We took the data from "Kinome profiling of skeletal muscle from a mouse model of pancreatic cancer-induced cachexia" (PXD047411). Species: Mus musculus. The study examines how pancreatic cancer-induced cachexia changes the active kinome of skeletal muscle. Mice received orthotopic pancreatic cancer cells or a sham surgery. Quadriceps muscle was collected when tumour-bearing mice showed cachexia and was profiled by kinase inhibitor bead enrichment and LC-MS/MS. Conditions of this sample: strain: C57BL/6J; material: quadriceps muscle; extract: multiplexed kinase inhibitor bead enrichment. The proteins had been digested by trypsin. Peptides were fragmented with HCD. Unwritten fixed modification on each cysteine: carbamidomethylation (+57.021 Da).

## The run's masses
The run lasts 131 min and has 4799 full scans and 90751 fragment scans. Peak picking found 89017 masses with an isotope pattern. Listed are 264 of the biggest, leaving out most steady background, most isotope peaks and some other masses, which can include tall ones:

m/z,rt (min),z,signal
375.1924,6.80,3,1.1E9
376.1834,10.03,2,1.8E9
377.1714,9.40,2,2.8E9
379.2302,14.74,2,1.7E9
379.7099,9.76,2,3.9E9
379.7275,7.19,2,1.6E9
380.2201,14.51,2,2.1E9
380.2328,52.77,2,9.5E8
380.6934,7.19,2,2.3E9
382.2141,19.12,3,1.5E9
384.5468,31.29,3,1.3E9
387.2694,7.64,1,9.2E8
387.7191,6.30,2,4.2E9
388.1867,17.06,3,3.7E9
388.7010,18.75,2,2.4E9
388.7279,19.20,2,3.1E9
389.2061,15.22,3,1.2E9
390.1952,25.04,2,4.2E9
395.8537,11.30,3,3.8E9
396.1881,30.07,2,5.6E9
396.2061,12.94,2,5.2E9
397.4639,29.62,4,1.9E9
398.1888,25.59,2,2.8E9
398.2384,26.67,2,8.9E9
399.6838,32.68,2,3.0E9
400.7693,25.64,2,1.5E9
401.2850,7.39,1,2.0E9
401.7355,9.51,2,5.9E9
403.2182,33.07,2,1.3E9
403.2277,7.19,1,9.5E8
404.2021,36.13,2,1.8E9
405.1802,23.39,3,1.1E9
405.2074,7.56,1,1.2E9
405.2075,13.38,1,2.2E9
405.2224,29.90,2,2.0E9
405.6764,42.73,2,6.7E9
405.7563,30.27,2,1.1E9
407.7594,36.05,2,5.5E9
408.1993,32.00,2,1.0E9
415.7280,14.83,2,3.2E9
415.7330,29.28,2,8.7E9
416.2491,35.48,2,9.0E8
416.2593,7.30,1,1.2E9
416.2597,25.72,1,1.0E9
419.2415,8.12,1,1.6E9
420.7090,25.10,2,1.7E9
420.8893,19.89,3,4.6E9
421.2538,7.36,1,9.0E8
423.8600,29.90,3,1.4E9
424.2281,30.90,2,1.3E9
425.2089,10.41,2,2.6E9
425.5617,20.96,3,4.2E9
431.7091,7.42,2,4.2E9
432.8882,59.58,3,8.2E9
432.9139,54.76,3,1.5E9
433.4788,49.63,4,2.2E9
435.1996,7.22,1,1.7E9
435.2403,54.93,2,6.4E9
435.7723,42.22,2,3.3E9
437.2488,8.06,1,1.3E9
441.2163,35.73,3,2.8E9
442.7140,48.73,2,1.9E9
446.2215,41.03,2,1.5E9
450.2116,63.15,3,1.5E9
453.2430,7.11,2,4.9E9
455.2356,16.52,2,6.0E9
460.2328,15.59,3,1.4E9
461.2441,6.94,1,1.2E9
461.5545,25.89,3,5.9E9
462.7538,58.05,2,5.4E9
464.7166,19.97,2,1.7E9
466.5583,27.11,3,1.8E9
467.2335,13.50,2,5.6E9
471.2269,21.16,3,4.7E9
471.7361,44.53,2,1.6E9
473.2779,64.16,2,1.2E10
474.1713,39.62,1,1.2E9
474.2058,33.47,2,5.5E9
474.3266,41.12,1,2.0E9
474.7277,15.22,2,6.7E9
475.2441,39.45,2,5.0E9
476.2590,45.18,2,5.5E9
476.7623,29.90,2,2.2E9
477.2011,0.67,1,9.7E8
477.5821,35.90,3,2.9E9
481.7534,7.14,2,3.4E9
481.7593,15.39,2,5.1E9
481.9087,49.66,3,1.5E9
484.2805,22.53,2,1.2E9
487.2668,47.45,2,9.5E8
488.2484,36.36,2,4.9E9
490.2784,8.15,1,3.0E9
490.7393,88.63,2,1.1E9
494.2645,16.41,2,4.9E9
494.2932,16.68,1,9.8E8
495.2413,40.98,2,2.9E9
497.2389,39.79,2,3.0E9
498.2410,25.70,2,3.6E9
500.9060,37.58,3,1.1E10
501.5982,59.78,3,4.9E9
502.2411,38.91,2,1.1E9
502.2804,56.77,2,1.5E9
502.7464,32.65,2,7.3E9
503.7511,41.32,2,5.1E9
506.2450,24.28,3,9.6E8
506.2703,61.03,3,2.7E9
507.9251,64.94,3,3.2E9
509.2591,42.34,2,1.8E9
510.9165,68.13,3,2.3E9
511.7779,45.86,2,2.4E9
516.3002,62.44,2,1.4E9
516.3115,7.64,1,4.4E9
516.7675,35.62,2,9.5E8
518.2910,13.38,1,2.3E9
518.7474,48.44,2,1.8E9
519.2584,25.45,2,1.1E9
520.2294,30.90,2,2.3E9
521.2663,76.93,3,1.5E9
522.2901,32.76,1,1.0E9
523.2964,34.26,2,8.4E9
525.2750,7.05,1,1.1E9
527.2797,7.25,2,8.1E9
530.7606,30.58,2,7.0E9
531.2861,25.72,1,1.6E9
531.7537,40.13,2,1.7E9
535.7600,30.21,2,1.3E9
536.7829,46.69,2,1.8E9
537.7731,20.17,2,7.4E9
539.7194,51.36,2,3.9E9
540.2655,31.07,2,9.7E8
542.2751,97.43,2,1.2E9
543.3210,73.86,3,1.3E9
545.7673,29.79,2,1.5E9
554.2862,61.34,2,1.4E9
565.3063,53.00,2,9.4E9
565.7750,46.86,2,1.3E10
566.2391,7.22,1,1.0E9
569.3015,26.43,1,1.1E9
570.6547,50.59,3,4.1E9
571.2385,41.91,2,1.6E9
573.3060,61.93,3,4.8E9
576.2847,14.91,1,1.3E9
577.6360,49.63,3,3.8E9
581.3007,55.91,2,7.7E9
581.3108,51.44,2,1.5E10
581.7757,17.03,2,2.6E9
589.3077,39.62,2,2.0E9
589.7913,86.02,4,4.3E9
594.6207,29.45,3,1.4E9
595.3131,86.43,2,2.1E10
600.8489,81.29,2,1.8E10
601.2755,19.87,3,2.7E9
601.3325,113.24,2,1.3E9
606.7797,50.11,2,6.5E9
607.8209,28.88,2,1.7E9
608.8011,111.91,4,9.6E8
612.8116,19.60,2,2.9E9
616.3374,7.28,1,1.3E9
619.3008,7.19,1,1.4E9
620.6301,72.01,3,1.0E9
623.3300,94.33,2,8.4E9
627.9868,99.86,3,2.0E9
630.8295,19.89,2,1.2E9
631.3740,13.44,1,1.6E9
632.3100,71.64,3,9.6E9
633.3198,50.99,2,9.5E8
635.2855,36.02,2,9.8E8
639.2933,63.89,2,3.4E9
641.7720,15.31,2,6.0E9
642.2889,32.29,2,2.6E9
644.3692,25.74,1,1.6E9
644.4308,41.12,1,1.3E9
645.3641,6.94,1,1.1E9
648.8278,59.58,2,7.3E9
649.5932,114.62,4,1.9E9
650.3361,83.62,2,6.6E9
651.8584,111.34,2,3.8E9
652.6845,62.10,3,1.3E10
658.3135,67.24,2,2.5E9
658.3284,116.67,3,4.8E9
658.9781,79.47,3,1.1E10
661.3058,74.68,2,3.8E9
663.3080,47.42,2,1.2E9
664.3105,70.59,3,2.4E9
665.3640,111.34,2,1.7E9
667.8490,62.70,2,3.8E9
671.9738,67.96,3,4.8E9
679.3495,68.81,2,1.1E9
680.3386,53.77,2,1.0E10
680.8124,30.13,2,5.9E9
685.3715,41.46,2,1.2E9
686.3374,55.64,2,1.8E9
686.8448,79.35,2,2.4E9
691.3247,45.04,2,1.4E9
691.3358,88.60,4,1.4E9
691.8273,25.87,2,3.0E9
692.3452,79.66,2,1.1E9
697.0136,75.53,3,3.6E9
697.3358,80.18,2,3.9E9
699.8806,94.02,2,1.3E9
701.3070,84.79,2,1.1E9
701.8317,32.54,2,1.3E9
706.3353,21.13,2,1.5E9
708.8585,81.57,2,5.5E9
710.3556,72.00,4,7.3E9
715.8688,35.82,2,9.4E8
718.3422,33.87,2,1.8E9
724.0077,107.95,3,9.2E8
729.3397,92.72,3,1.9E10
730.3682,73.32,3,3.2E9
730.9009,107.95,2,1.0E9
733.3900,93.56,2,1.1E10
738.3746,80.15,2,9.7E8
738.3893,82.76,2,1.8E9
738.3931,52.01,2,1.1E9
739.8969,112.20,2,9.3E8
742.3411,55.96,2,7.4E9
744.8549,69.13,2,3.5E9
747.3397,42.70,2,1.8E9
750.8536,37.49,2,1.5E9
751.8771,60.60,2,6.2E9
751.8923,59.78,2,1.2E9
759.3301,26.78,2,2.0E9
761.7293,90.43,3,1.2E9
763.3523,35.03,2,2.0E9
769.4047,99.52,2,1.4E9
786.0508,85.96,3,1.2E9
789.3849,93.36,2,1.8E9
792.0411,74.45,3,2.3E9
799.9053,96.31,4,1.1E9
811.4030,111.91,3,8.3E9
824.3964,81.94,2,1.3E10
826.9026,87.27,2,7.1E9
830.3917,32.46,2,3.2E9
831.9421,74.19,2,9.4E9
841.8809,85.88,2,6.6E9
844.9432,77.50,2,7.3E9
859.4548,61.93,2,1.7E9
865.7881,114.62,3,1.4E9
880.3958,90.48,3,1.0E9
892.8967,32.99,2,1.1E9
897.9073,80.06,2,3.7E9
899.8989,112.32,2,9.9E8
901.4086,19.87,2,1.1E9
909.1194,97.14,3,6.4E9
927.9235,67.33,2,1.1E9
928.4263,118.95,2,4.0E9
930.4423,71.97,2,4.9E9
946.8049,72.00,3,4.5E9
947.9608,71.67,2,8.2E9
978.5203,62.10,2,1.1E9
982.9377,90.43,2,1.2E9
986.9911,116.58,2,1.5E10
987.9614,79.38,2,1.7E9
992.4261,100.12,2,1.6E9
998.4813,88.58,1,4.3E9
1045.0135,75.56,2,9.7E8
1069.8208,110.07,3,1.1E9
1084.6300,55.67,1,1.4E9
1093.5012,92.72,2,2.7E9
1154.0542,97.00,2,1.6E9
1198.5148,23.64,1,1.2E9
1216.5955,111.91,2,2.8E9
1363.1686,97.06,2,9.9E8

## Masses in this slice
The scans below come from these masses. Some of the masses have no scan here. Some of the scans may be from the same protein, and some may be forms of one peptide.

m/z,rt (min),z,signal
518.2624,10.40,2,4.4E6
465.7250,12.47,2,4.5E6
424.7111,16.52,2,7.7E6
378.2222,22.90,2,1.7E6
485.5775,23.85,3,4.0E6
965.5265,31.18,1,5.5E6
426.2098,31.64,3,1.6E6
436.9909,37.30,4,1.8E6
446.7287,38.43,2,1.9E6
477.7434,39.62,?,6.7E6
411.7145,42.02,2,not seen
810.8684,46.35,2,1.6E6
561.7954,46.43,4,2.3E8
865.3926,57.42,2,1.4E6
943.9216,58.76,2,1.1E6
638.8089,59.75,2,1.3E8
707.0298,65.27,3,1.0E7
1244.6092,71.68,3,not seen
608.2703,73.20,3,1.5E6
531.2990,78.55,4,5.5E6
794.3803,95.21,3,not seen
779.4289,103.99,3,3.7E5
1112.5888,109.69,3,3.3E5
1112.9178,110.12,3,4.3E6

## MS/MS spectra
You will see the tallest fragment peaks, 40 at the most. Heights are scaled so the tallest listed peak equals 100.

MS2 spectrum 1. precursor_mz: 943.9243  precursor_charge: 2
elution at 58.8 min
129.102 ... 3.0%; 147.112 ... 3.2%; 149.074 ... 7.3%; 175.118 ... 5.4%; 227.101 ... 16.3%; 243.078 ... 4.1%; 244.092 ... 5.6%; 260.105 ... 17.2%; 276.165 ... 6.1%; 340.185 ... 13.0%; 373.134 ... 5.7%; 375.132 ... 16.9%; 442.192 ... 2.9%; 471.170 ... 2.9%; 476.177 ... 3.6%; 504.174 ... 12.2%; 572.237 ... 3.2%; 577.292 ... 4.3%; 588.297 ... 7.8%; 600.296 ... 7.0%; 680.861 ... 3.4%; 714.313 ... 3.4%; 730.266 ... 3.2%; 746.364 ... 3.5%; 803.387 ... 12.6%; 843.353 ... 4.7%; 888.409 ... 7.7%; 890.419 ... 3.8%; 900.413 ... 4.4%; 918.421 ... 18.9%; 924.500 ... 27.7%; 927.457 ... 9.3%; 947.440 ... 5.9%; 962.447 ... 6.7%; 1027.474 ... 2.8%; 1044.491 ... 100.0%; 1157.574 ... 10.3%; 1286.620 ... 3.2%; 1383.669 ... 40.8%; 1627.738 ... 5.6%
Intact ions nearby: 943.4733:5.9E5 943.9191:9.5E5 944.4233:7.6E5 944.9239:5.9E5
Peak assignments: y(1) (175.118) | int(EP) (227.101) | b(2)-NH3 (243.078) | int(QD) (244.092) | b(2) (260.105) | y(2) (276.165) | int(PEL) (340.185) | int(QDE) (373.134) | b(3) (375.132) | int(DEPE) (471.170) | a(4) (476.177) | b(4) (504.174) | y(5) (577.292) | b(6) (730.266) | y(7) (803.387) | b(7) (843.353) | y(8) (890.419) | y(9) (947.440) | y(10)-NH3 (1027.474) | y(10) (1044.491) | y(11) (1157.574) | y(12) (1286.620) | y(13) (1383.669) | y(15) (1627.738)
Proposed peptide: MQDEPELPGSPEATETR
Chance of being right: 0.99
Protein: Junctional sarcoplasmic reticulum protein 1 (Jsrp1, Q3MI48)

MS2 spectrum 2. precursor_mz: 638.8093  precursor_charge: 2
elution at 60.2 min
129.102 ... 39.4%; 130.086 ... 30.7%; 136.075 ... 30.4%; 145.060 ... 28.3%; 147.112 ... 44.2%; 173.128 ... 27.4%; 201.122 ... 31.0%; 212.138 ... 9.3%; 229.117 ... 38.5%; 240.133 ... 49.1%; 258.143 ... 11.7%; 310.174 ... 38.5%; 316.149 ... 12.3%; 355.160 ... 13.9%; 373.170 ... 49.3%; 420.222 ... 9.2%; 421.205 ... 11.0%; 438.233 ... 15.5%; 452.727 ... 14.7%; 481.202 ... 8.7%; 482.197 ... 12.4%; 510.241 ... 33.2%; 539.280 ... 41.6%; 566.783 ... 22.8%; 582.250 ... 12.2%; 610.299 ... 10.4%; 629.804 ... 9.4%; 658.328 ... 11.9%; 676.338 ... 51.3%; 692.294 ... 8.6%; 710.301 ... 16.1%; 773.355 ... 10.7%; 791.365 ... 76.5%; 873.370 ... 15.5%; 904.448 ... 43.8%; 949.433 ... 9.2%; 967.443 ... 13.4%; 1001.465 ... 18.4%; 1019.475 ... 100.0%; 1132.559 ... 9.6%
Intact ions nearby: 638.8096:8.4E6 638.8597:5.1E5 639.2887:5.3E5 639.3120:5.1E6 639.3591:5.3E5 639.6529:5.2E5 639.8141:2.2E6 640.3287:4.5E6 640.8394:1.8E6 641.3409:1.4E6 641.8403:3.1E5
Peak assignments: int(DL-CO) (201.122) | int(DL) (229.117) | b(2)-H2O (240.133) | b(2) (258.143) | b(3)-H2O (355.160) | b(3) (373.170) | y(7)(2+) (452.727) | y(8)(2+) (510.241) | prec-H2O(2+) (629.804) | y(5)-H2O (658.328) | y(5) (676.338) | y(6)-H2O (773.355) | y(6) (791.365) | y(7) (904.448) | y(8)-H2O (1001.465) | y(8) (1019.475)
Proposed peptide: KEDLDIVCER
Chance of being right: 0.90
Protein: DNA mismatch repair protein Mlh1 (Mlh1, Q9JK91)

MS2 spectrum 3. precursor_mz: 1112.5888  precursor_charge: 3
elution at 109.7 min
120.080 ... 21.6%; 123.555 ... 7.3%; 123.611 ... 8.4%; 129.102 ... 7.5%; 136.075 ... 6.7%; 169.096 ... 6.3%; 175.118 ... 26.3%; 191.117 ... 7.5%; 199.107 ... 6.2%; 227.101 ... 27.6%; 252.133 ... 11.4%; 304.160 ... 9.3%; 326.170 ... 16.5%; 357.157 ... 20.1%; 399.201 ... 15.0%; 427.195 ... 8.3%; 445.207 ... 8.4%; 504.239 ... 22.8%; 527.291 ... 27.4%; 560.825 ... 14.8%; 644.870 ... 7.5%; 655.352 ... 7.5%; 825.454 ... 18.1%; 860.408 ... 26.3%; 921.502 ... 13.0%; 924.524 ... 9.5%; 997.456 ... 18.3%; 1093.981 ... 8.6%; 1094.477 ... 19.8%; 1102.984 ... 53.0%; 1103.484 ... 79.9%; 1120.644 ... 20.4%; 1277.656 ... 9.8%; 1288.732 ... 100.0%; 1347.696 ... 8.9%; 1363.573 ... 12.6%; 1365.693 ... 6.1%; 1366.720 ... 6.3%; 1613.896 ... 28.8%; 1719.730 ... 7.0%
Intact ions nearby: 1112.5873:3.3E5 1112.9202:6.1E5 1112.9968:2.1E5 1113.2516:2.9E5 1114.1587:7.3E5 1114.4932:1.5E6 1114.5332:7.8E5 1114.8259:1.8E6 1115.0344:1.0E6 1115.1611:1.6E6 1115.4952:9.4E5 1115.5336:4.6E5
Peak assignments: immonium F (120.080) | int(PA) (169.096) | y(1) (175.118) | a(2) (199.107) | b(2) (227.101) | int(PEV) (326.170) | int(PMQ) (357.157) | b(4)-H2O (427.195) | b(4) (445.207) | y(5) (527.291) | y(11)(2+) (560.825) | y(13)(2+) (644.870) | y(6) (655.352) | y(8) (825.454) | y(9) (924.524) | y(11) (1120.644) | y(13) (1288.732) | b(12)-H2O (1347.696) | b(12) (1365.693) | y(16) (1613.896)
Proposed peptide: EPAFPELKPNLEPMQPEVPAPVVGLQPPASR isolated at M+1
Chance of being right: 0.90
Protein: Proline rich 33 (Prr33, A0A571BD03)

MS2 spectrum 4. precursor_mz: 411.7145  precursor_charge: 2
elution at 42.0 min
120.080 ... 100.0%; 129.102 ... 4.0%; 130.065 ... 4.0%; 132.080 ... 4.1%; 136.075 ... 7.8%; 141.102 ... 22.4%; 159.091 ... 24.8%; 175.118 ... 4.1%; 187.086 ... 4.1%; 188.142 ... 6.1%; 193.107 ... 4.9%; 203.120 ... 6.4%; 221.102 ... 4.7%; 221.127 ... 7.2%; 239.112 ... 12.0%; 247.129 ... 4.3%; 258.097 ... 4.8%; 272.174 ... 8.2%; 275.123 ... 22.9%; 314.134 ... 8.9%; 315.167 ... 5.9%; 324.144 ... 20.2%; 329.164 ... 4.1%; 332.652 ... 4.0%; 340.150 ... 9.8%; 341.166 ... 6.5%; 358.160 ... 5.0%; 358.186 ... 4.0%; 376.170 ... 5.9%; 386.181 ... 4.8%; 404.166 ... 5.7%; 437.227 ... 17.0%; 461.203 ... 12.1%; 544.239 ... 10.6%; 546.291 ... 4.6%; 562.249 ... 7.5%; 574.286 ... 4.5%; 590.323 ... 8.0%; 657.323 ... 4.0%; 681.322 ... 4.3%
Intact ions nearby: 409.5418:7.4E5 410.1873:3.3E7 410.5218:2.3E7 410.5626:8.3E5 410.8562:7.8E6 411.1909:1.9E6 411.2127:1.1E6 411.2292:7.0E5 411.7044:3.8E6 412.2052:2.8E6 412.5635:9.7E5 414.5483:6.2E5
Peak assignments: no assignments
Proposed peptide: unknown

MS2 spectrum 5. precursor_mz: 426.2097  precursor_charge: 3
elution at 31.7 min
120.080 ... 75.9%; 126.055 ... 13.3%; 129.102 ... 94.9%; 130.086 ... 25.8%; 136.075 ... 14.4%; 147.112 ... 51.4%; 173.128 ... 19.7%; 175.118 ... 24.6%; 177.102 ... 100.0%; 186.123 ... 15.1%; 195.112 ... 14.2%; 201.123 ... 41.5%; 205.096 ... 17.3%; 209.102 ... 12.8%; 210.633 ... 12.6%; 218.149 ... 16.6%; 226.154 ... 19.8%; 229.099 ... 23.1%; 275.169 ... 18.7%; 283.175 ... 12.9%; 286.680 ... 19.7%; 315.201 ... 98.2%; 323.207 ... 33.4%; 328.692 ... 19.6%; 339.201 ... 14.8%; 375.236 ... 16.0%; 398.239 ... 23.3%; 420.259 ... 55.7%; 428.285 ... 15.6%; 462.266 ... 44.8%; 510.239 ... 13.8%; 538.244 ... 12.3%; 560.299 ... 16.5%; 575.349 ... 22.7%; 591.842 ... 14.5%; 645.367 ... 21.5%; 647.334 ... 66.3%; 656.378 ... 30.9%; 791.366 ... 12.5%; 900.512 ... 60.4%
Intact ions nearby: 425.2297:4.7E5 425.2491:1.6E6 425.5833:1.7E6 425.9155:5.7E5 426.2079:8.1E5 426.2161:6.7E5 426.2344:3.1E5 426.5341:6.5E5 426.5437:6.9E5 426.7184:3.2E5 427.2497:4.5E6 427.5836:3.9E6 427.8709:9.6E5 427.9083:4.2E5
Peak assignments: y(1) (175.118) | y(8)(2+) (510.239) | y(6) (791.366)
Proposed peptide: KEDLDIVCER
Chance of being right: 0.70
Protein: DNA mismatch repair protein Mlh1 (Mlh1, Q9JK91), if the peptide is right
Further peaks fit a co-eluting peptide: KPPPPTPMIPAK [z=3] - y(1) (147.112) | y(2) (218.149) | b(2) (226.154) | y(3) (315.201) | b(3) (323.207) | b(4) (420.259) | y(4) (428.285) | y(6) (656.378)

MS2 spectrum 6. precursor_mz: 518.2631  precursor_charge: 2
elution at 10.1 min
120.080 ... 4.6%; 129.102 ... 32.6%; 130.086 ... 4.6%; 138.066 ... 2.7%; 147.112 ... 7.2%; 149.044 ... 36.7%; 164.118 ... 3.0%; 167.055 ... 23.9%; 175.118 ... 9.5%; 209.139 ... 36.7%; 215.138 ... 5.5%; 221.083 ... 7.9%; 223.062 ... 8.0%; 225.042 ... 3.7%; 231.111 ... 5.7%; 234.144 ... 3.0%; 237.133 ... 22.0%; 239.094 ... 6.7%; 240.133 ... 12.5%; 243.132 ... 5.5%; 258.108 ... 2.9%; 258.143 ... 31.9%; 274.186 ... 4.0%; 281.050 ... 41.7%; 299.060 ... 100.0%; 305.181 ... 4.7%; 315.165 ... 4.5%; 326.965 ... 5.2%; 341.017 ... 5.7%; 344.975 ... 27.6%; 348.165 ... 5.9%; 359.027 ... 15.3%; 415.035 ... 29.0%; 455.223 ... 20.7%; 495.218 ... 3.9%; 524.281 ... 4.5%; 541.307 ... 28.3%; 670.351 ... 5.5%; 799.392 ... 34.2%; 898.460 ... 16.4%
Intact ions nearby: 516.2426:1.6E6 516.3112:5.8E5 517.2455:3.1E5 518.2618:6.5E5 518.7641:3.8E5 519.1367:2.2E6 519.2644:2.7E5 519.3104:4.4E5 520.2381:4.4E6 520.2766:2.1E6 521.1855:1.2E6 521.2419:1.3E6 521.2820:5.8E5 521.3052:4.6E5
Peak assignments: y(1) (175.118) | a(2) (209.139) | b(2) (237.133) | b(3)-H2O (348.165) | b(4) (495.218) | y(5)-NH3 (524.281) | y(5) (541.307) | y(6) (670.351) | y(7) (799.392) | y(8) (898.460)
Proposed peptide: HVEEPPTAR
Chance of being right: 0.99
Protein: Proline rich 33 (Prr33, A0A571BD03)

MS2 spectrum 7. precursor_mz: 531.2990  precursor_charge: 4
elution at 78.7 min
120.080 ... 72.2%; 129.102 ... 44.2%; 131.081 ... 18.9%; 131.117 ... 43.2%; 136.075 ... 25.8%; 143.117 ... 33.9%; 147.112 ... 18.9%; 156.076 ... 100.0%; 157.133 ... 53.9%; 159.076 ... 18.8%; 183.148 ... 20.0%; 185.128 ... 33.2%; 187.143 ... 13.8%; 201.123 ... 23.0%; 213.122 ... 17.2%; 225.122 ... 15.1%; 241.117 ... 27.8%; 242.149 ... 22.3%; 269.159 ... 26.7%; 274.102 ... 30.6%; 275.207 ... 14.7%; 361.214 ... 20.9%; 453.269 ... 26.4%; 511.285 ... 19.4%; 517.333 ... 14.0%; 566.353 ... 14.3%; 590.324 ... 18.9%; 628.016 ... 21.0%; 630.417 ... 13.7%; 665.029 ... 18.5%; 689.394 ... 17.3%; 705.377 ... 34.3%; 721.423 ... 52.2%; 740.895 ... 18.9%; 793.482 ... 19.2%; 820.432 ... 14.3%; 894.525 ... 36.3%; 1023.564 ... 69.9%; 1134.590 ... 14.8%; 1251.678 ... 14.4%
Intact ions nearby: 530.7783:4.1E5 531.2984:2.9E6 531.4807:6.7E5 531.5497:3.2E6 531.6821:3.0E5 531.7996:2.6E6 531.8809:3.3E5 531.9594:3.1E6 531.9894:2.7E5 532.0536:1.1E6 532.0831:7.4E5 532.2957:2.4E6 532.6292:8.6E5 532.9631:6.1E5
Peak assignments: immonium F (120.080) | y(1) (156.076) | b(2)-NH3 (225.122) | b(2) (242.149) | y(2) (269.159) | y(6)(2+) (361.214) | int(PILE) (453.269) | y(4) (511.285) | int(PILEL) (566.353) | y(6) (721.423)
Proposed peptide: LQEVVRPPPTFHPILELH
Chance of being right: 0.90
Protein: Proline rich 33 (Prr33, A0A571BD03)

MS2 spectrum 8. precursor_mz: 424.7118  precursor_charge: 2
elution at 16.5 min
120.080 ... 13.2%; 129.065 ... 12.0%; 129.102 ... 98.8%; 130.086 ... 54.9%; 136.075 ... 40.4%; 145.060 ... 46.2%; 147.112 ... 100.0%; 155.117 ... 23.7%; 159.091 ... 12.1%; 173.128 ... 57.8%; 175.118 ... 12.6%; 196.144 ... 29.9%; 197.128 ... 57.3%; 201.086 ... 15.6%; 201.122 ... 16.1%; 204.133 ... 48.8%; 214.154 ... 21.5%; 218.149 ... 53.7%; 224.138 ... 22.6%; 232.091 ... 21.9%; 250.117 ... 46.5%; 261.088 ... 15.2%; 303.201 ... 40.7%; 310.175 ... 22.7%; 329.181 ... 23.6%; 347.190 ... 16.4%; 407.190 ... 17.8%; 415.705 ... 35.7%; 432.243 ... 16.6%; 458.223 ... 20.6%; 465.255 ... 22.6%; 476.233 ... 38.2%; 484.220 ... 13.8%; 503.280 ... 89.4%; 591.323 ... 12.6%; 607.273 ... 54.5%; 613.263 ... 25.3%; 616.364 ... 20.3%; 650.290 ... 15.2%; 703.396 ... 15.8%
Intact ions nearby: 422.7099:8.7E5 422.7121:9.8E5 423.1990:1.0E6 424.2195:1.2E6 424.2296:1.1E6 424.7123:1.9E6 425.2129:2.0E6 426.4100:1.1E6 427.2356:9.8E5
Peak assignments: y(1)-H2O (129.102) | y(1)-NH3 (130.086) | y(1) (147.112) | y(2)-NH3 (201.122) | a(2) (214.154) | y(2) (218.149) | b(2)-H2O (224.138) | y(3)-H2O (329.181) | y(3) (347.190) | prec-H2O(2+) (415.705) | y(4)-H2O (458.223) | y(4) (476.233) | b(4)-H2O (484.220) | y(5) (607.273) | b(5)-H2O (613.263)
Proposed peptide: QLMEEAK
Chance of being right: 0.99
Protein: Proline rich 33 (Prr33, A0A571BD03)
Further peaks fit a co-eluting peptide: SGSIAEVGK [z=2] - b(2) (145.060) | y(2) (204.133) | b(3) (232.091) | y(3) (303.201) | y(4) (432.243) | y(5) (503.280) | y(6) (616.364) | y(7) (703.396)

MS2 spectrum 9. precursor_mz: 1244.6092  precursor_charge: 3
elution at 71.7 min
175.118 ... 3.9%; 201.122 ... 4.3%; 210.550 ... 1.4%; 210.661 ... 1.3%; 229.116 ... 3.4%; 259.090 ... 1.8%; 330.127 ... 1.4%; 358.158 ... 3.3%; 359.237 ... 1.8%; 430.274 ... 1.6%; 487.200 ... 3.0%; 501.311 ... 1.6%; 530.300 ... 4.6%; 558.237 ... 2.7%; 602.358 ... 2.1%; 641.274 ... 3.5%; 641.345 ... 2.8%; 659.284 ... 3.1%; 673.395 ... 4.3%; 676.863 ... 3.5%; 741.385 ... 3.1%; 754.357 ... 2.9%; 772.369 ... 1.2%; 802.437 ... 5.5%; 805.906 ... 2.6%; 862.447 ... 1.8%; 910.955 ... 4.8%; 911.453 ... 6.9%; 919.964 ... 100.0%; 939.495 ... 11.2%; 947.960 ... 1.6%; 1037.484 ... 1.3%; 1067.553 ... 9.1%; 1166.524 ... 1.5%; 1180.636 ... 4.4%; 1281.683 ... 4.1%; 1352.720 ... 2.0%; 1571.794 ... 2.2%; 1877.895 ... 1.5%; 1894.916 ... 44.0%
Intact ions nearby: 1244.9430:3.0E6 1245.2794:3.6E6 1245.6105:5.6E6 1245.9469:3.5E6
Peak assignments: no assignments
Proposed peptide: no confident match

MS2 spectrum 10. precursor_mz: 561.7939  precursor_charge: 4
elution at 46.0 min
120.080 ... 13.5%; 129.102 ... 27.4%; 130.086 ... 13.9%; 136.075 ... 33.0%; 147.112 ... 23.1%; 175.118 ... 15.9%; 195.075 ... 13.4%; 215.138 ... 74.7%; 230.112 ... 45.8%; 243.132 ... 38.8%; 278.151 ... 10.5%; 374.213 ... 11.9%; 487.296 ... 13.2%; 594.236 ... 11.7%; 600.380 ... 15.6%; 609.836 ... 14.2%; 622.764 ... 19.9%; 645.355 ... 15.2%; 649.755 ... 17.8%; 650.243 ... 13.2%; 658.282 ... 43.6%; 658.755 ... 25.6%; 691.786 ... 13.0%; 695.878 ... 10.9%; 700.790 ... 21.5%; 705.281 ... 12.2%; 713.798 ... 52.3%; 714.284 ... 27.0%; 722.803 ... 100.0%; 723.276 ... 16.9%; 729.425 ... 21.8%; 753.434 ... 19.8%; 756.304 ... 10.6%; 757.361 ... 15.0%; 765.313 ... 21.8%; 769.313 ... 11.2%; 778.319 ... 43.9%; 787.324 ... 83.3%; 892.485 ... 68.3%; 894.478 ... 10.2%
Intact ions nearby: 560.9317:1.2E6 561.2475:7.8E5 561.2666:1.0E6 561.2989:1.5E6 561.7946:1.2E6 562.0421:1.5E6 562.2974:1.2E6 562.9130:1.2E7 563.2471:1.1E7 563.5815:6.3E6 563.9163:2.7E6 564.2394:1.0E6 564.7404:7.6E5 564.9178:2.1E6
Peak assignments: immonium F (120.080) | y(1) (175.118) | y(11)(2+) (609.836) | y(12)(2+) (645.355) | y(13)(2+) (695.878) | y(6) (753.434) | b(8) (757.361)
Proposed peptide: SGFAHVSAPTAGGTHITQVHIR
Chance of being right: 0.90
Protein: Proline rich 33 (Prr33, A0A571BD03)

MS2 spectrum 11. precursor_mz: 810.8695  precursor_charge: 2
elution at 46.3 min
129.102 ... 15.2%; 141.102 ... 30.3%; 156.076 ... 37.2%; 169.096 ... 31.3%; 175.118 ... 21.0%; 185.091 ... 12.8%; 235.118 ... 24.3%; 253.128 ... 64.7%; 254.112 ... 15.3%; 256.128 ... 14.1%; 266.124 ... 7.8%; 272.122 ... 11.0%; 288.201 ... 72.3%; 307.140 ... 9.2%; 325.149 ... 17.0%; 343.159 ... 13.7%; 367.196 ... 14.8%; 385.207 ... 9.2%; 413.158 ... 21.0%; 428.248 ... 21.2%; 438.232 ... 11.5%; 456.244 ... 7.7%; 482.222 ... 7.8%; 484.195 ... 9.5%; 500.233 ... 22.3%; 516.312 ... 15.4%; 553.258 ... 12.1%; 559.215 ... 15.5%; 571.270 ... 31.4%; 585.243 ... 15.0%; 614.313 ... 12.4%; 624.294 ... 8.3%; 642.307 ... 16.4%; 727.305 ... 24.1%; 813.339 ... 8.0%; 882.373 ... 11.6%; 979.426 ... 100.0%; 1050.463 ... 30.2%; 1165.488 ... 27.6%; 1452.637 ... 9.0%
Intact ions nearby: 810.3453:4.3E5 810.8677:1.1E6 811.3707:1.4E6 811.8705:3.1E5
Peak assignments: a(2) (141.102) | y(1) (156.076) | b(2) (169.096) | int(PS) (185.091) | y(2)-H2O (235.118) | y(2) (253.128) | int(PSS-H2O) (254.112) | b(3) (256.128) | int(PSS) (272.122) | b(4)-H2O (325.149) | b(4) (343.159) | int(PSSL) (385.207) | y(3) (413.158) | a(5) (428.248) | b(5)-H2O (438.232) | b(5) (456.244) | y(4) (484.195) | int(PSSLD) (500.233) | b(6)-H2O (553.258) | int(PETAC) (559.215) | b(6) (571.270) | y(5) (585.243) | a(7) (614.313) | b(7)-H2O (624.294) | b(7) (642.307) | y(8) (882.373) | y(9) (979.426) | y(10) (1050.463) | y(11) (1165.488) | y(14) (1452.637)
Proposed peptide: APSSLDAPAPETACPH
Chance of being right: 0.99
Protein: Proline rich 33 (Prr33, A0A571BD03)

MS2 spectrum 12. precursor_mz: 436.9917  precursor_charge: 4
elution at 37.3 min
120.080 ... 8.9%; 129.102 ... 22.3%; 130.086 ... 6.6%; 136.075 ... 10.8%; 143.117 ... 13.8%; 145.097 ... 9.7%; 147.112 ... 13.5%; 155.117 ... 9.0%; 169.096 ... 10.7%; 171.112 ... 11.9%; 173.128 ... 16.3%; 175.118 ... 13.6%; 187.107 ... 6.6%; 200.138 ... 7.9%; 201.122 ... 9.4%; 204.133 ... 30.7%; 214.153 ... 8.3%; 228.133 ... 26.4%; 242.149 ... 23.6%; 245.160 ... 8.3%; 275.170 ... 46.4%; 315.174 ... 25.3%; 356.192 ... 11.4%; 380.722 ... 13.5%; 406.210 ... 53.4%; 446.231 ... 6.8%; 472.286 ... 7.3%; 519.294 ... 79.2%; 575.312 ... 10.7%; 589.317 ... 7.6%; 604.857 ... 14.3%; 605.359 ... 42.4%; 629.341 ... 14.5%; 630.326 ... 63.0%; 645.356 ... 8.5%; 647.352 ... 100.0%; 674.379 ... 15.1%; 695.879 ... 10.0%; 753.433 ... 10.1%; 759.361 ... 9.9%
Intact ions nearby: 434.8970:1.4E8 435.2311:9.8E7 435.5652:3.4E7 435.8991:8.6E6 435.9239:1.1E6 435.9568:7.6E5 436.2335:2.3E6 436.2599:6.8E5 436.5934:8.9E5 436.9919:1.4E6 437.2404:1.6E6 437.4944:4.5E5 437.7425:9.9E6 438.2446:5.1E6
Against scan 10, this peptide measures about 499.21 Da lighter. Recurring here: that scan's y(1), y(6), y(12)(2+) and y(13)(2+).
Peak assignments: b(2)-H2O (169.096) | y(1) (175.118) | b(2) (187.107) | y(12)(2+) (645.356) | y(13)(2+) (695.879) | y(6) (753.433)
Proposed peptide: VSAPTAGGTHITQVHIR
Chance of being right: 0.80
Protein: Proline rich 33 (Prr33, A0A571BD03), if the peptide is right

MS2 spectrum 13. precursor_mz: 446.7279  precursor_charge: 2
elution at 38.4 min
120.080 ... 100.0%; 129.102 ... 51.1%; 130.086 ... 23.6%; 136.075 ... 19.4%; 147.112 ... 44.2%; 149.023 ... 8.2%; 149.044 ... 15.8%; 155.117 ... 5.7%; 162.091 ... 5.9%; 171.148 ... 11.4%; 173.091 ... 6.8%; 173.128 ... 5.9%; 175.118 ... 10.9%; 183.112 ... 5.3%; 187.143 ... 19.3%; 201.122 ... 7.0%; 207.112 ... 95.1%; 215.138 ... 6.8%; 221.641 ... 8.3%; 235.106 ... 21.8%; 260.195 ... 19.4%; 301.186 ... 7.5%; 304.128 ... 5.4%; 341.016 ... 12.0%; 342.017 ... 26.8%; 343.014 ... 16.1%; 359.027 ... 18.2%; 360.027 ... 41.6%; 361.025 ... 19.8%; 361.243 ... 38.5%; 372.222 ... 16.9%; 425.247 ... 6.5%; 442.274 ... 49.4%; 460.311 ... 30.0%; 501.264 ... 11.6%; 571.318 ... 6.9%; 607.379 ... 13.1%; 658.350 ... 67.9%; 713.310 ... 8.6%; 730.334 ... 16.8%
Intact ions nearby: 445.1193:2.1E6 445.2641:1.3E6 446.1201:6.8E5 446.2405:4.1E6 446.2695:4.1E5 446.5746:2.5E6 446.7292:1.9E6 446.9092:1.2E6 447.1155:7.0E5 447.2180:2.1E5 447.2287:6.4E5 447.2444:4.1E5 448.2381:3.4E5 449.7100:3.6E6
Peak assignments: immonium F (120.080) | y(1) (175.118) | a(2) (207.112) | y(4)(2+) (221.641) | b(2) (235.106) | b(3)-H2O (304.128) | y(4)-NH3 (425.247) | y(4) (442.274) | y(5) (571.318) | y(6) (658.350)
Proposed peptide: SFSEPLGR
Chance of being right: 0.99
Protein: Myeloid leukemia factor 1 (Mlf1, Q9QWV4)

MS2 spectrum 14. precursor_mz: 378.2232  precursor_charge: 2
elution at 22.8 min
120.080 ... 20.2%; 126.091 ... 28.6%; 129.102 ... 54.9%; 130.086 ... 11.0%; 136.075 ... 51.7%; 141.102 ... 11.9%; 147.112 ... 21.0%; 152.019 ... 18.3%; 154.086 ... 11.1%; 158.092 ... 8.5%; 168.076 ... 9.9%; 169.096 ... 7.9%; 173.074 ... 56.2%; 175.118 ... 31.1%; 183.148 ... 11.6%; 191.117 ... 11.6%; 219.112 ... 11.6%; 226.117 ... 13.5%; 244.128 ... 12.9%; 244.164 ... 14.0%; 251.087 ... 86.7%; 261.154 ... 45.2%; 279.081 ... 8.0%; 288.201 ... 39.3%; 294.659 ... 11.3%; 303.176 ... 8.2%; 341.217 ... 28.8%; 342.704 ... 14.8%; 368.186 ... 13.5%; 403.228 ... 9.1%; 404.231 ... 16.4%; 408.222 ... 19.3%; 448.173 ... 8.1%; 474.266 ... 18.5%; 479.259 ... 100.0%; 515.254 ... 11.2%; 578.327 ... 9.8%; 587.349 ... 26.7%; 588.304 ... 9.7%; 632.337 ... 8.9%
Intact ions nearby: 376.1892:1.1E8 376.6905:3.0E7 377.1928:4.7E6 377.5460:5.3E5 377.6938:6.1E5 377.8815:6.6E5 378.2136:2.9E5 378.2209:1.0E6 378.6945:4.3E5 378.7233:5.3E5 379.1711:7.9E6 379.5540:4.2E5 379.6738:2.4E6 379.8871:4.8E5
Peak assignments: a(2) (141.102) | y(1)-NH3 (158.092) | b(2) (169.096) | y(1) (175.118) | b(3) (226.117) | y(6)(2+) (342.704) | y(5) (587.349)
Proposed peptide: APGIIER
Chance of being right: 0.60

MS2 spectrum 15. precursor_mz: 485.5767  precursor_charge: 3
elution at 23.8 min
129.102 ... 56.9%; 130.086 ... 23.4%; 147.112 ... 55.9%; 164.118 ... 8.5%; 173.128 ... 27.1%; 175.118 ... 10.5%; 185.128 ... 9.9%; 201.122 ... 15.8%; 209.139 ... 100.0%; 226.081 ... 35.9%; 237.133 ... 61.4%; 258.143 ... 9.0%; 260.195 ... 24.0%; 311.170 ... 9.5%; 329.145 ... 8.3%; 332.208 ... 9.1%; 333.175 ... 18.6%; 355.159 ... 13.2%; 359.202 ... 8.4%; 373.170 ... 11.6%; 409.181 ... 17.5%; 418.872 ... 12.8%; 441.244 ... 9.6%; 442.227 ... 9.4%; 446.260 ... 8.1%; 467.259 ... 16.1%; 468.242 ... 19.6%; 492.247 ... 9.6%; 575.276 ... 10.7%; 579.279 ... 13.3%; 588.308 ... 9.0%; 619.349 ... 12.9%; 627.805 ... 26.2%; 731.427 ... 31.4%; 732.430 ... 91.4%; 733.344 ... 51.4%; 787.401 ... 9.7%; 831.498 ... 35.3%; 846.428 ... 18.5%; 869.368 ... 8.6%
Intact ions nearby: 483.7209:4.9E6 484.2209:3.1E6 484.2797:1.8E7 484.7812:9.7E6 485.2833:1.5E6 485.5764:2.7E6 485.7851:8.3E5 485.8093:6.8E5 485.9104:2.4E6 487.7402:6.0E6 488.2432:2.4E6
Peak assignments: a(2) (173.128) | y(1) (175.118) | b(2) (201.122) | y(3) (359.202) | int(PSSH) (409.181) | y(12)(3+) (418.872) | y(9)(2+) (492.247) | y(5) (575.276) | y(11)(2+) (579.279) | y(12)(2+) (627.805) | y(7) (733.344) | y(8) (846.428)
Proposed peptide: LSPSSHIGTSESPR
Chance of being right: 0.99
Protein: Proline rich 33 (Prr33, A0A571BD03)

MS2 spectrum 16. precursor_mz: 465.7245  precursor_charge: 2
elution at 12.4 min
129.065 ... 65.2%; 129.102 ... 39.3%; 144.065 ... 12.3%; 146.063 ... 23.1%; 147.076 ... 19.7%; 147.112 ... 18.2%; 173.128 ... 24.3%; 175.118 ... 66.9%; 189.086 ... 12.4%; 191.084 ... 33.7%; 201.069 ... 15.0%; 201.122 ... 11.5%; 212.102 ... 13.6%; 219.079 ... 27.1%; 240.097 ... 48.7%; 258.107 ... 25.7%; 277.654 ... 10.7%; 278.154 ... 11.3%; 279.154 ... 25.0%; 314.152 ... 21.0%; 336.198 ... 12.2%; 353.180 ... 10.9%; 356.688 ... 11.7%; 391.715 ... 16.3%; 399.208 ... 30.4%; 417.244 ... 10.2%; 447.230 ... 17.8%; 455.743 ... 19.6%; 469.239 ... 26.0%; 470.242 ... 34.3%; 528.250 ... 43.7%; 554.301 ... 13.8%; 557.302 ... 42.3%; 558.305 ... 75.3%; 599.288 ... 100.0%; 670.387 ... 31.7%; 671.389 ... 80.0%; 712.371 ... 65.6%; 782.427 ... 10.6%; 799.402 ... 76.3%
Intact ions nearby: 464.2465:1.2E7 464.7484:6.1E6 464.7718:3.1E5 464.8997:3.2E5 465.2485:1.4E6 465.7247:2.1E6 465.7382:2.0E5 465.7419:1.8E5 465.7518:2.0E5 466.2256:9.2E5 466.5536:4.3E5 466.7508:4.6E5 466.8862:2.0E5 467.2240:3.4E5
Peak assignments: y(1) (175.118) | a(2) (191.084) | b(2)-H2O (201.069) | b(2) (219.079) | b(3)-H2O (314.152) | y(6)(2+) (356.688) | y(3) (399.208) | y(4) (528.250) | y(5) (599.288) | y(6) (712.371) | y(7) (799.402)
Proposed peptide: MSLAESHR
Chance of being right: 0.99
Protein: Proline rich 33 (Prr33, A0A571BD03)

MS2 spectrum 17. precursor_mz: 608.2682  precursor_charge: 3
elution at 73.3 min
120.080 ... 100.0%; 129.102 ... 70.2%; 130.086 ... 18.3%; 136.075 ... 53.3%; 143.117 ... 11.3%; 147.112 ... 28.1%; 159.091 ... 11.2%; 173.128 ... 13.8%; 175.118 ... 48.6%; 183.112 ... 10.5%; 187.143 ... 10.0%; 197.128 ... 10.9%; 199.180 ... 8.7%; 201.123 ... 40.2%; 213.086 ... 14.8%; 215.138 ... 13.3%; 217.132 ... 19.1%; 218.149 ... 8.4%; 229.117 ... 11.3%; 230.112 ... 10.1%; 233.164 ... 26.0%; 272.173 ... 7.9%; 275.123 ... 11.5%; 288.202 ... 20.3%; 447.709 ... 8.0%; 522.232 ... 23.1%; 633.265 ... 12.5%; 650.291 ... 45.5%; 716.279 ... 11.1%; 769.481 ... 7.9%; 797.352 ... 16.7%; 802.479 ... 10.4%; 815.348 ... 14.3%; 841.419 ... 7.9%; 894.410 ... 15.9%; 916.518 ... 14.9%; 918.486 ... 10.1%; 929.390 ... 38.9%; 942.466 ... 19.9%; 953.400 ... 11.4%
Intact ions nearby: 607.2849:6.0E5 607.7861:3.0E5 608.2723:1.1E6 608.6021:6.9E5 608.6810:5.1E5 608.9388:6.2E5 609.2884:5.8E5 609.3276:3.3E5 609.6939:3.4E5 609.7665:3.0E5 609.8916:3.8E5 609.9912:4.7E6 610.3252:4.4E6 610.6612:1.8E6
Peak assignments: immonium F (120.080) | y(1) (175.118) | y(7)(2+) (447.709) | y(4) (522.232) | y(5)-NH3 (633.265) | y(5) (650.291) | b(7) (716.279) | y(6) (797.352) | b(8) (815.348) | y(7) (894.410) | b(9) (929.390)
Proposed peptide: FGGMHADVNPFQTMDR
Chance of being right: 0.90
Protein: a variant or close relative of Myeloid leukemia factor 1 (Mlf1, Q9QWV4)

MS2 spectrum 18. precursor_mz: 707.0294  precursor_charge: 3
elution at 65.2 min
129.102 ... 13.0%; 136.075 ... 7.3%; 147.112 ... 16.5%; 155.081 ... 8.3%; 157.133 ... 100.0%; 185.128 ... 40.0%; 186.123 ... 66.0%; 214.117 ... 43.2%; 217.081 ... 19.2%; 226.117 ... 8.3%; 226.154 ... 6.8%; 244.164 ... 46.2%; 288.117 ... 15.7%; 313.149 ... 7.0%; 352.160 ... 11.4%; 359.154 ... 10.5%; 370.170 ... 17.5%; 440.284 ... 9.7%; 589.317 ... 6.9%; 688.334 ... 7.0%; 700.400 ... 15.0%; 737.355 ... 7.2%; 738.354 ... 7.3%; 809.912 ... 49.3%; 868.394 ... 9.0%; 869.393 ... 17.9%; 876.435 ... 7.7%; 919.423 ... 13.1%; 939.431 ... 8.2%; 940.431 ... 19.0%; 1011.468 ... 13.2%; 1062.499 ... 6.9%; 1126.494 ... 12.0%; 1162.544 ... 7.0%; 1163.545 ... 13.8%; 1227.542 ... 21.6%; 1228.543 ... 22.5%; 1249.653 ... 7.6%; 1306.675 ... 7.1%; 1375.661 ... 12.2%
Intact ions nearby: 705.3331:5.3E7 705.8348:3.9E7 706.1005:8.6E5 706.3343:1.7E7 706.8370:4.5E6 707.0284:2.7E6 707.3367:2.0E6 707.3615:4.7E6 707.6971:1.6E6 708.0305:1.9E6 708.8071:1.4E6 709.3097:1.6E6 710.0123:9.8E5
Peak assignments: y(1)-H2O (129.102) | immonium Y (136.075) | y(1) (147.112) | a(2) (186.123) | b(2) (214.117) | int(PGA) (226.117) | y(2)-H2O (226.154) | y(2) (244.164) | int(PGAS) (313.149) | b(4)-H2O (370.170) | y(4) (440.284) | y(6) (700.400) | y(16)(2+) (809.912) | y(11) (1249.653) | y(12) (1306.675)
Proposed peptide: NVSSLPGASGPSDLHPYPVPK
Chance of being right: 0.90
Protein: Proline rich 33 (Prr33, A0A571BD03)

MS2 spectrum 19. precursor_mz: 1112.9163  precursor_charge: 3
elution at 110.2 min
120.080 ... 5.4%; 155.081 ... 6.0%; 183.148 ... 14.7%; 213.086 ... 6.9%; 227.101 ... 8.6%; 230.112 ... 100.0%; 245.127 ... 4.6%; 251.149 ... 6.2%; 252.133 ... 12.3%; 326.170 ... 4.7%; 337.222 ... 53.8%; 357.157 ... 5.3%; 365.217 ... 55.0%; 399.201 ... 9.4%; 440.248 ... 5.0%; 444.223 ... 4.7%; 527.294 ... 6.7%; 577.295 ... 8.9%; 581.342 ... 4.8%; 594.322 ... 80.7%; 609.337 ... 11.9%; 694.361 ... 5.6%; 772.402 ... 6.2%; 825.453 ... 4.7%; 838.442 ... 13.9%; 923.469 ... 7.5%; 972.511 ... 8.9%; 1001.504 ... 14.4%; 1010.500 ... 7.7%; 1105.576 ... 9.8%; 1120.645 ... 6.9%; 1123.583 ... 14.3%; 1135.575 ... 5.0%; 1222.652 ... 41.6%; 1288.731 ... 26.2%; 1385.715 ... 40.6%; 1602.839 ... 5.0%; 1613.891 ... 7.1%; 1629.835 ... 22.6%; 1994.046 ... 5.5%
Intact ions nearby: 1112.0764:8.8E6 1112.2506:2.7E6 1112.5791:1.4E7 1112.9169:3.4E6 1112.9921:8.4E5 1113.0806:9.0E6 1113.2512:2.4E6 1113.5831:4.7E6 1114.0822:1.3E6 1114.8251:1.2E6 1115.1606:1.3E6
Peak assignments: immonium F (120.080) | b(2) (227.101) | y(2)-NH3 (245.127) | y(5) (527.294) | y(8) (825.453) | y(11) (1120.645) | b(10) (1123.583) | y(13) (1288.731) | y(16) (1613.891)
Proposed peptide: EPAFPELKPNLEPMQPEVPAPVVGLQPPASR isolated at M+2
Chance of being right: 0.55
Protein: Proline rich 33 (Prr33, A0A571BD03), if the peptide is right

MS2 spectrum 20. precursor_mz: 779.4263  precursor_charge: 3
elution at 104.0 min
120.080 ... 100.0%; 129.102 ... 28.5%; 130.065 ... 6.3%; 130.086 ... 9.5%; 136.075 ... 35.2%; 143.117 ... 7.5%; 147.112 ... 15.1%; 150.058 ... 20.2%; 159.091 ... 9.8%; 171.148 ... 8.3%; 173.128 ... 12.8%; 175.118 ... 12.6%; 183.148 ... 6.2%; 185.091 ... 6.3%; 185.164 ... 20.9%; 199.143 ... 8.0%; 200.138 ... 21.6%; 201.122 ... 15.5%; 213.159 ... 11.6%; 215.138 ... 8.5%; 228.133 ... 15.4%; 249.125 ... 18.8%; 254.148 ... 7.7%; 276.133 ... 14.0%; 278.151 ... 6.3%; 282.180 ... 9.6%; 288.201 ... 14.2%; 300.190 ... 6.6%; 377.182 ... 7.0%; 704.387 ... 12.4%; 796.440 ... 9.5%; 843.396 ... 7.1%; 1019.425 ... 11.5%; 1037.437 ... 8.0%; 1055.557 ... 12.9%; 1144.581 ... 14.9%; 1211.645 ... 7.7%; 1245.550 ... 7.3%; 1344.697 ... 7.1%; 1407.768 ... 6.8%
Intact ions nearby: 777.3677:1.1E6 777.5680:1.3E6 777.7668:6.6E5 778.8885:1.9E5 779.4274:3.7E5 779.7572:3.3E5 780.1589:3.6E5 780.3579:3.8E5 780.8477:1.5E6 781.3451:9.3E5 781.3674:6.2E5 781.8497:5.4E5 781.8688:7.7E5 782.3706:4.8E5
Peak assignments: immonium F (120.080) | immonium W (159.091) | y(1) (175.118) | int(AGV) (228.133) | int(PVG) (254.148) | int(APL) (282.180) | y(15)(2+) (704.387) | y(8) (796.440) | y(11) (1055.557) | y(13) (1211.645) | y(15) (1407.768)
Proposed peptide: QWSFVAPLPVGVSTAGVSALHGR
Chance of being right: 0.60
Lower-ranked matches: GTIVTIEGPRFSSRAESLIFR (confidence 0.10)
Protein: Kelch-like protein 31 (Klhl31, Q8BWA5), if the peptide is right

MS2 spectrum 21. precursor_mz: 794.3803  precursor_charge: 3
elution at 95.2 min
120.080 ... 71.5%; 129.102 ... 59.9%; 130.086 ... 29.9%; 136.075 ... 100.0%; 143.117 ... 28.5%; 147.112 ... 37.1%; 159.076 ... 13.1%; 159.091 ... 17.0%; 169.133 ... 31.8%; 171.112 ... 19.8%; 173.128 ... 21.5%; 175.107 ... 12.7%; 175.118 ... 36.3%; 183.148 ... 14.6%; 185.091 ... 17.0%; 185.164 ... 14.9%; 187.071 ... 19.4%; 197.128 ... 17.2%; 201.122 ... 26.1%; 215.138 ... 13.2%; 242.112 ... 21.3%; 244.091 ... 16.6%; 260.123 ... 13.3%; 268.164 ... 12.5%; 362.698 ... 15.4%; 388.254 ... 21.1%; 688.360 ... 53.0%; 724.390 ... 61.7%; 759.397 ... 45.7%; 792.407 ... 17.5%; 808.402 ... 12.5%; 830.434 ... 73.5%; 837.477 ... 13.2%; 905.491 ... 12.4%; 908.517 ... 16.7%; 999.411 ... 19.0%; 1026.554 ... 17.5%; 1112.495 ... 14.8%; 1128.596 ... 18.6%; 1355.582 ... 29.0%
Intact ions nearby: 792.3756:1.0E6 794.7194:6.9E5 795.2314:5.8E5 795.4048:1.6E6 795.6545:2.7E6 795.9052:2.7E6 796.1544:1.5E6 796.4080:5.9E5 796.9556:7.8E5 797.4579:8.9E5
Peak assignments: y(1)-H2O (129.102) | y(1)-NH3 (130.086) | y(1) (147.112) | a(2) (159.076) | immonium W (159.091) | b(2) (187.071) | int(AGD) (244.091) | int(PVA) (268.164) | y(4) (388.254) | y(8) (688.360) | y(9) (759.397) | y(10) (830.434) | b(9) (999.411) | y(12) (1026.554) | b(10) (1112.495) | b(12) (1355.582)
Proposed peptide: ADSSDWTHVLQDPVAAGAGDAGLK
Chance of being right: 0.90
Protein: Junctional sarcoplasmic reticulum protein 1 (Jsrp1, Q3MI48)

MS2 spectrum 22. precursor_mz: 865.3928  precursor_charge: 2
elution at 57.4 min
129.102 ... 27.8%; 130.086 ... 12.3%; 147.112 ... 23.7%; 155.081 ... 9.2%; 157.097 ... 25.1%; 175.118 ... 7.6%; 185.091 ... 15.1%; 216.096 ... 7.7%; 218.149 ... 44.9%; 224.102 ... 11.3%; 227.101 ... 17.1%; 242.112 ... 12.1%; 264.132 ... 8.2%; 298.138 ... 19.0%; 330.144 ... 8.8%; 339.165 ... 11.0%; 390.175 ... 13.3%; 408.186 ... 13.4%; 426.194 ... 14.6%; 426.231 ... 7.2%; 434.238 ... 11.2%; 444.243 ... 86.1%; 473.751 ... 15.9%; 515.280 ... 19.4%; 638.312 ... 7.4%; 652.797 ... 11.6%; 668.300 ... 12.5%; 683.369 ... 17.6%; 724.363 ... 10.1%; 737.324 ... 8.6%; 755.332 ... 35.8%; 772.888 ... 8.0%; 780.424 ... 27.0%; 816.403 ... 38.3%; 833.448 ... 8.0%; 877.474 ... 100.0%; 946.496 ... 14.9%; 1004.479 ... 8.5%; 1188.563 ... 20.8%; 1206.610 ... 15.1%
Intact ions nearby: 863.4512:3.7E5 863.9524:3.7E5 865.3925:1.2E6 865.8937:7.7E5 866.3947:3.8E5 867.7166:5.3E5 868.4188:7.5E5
Peak assignments: y(1)-H2O (129.102) | y(1)-NH3 (130.086) | y(1) (147.112) | int(PG) (155.081) | a(2) (157.097) | b(2) (185.091) | y(2) (218.149) | b(3)-H2O (224.102) | int(PE) (227.101) | b(3) (242.112) | int(APE) (298.138) | b(4) (339.165) | b(5)-H2O (408.186) | b(5) (426.194) | y(4)-H2O (426.231) | int(PPPAA) (434.238) | y(4) (444.243) | y(10)-H3PO4(2+) (473.751) | y(5) (515.280) | y(12)(2+) (652.797) | b(7)-H2O (668.300) | y(7) (683.369) | y(15)-H3PO4(2+) (724.363) | b(8)-H3PO4 (755.332) | y(16)-H3PO4(2+) (772.888) | y(8) (780.424) | prec-H3PO4(2+) (816.403) | y(9) (877.474) | y(10)-H3PO4 (946.496) | b(13)-H3PO4 (1188.563) | y(12)-H3PO4 (1206.610)
Proposed peptide: SPGPSPYS[+79.9663]PPPAAPEAK
Chance of being right: 0.99
Protein: Proline rich 33 (Prr33, A0A571BD03)

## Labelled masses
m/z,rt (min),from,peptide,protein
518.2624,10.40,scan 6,HVEEPPTAR,Prr33
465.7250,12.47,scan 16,MSLAESHR,Prr33
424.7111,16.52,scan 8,QLMEEAK,Prr33
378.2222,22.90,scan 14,APGIIER (uncertain),-
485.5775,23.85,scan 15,LSPSSHIGTSESPR,Prr33
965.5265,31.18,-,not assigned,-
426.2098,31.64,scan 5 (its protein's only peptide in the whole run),KEDLDIVCER (uncertain),"Mlh1, if the peptide is right (rests on one peptide)"
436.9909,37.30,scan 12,VSAPTAGGTHITQVHIR (uncertain),"Prr33, if the peptide is right"
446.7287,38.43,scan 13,SFSEPLGR,Mlf1
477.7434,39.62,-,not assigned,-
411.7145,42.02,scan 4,not assigned,-
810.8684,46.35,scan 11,APSSLDAPAPETACPH,Prr33
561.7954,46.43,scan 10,SGFAHVSAPTAGGTHITQVHIR,Prr33
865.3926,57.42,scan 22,SPGPSPYS[+79.9663]PPPAAPEAK,Prr33
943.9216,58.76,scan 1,MQDEPELPGSPEATETR,Jsrp1
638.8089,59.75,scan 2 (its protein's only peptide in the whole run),KEDLDIVCER,Mlh1 (rests on one peptide)
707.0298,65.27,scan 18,NVSSLPGASGPSDLHPYPVPK,Prr33
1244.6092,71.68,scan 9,not assigned,-
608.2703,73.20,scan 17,FGGMHADVNPFQTMDR,a variant or close relative of Mlf1
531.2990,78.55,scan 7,LQEVVRPPPTFHPILELH,Prr33
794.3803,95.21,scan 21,ADSSDWTHVLQDPVAAGAGDAGLK,Jsrp1
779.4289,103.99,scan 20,QWSFVAPLPVGVSTAGVSALHGR (uncertain),"Klhl31, if the peptide is right"
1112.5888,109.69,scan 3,EPAFPELKPNLEPMQPEVPAPVVGLQPPASR isolated at M+1,Prr33
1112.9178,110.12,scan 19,EPAFPELKPNLEPMQPEVPAPVVGLQPPASR isolated at M+2 (uncertain),"Prr33, if the peptide is right"

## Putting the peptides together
- Scans 1 and 21: 2 peptides of Junctional sarcoplasmic reticulum protein 1 (Jsrp1, Q3MI48). These scans cover residues 45-68 and 201-217 of its 332 residues.
- Scans 3, 6, 7, 8, 10, 11, 15, 16, 18 and 22: 10 peptides of Proline rich 33 (Prr33, A0A571BD03). These scans cover residues 129-180, 251-276, 283-303, 319-356, 368-375 and 407-424 of its 440 residues. Scans 12 and 19 may belong here too.
- Scans 13 and 17: 2 peptides of Myeloid leukemia factor 1 (Mlf1, Q9QWV4) or of its close relatives.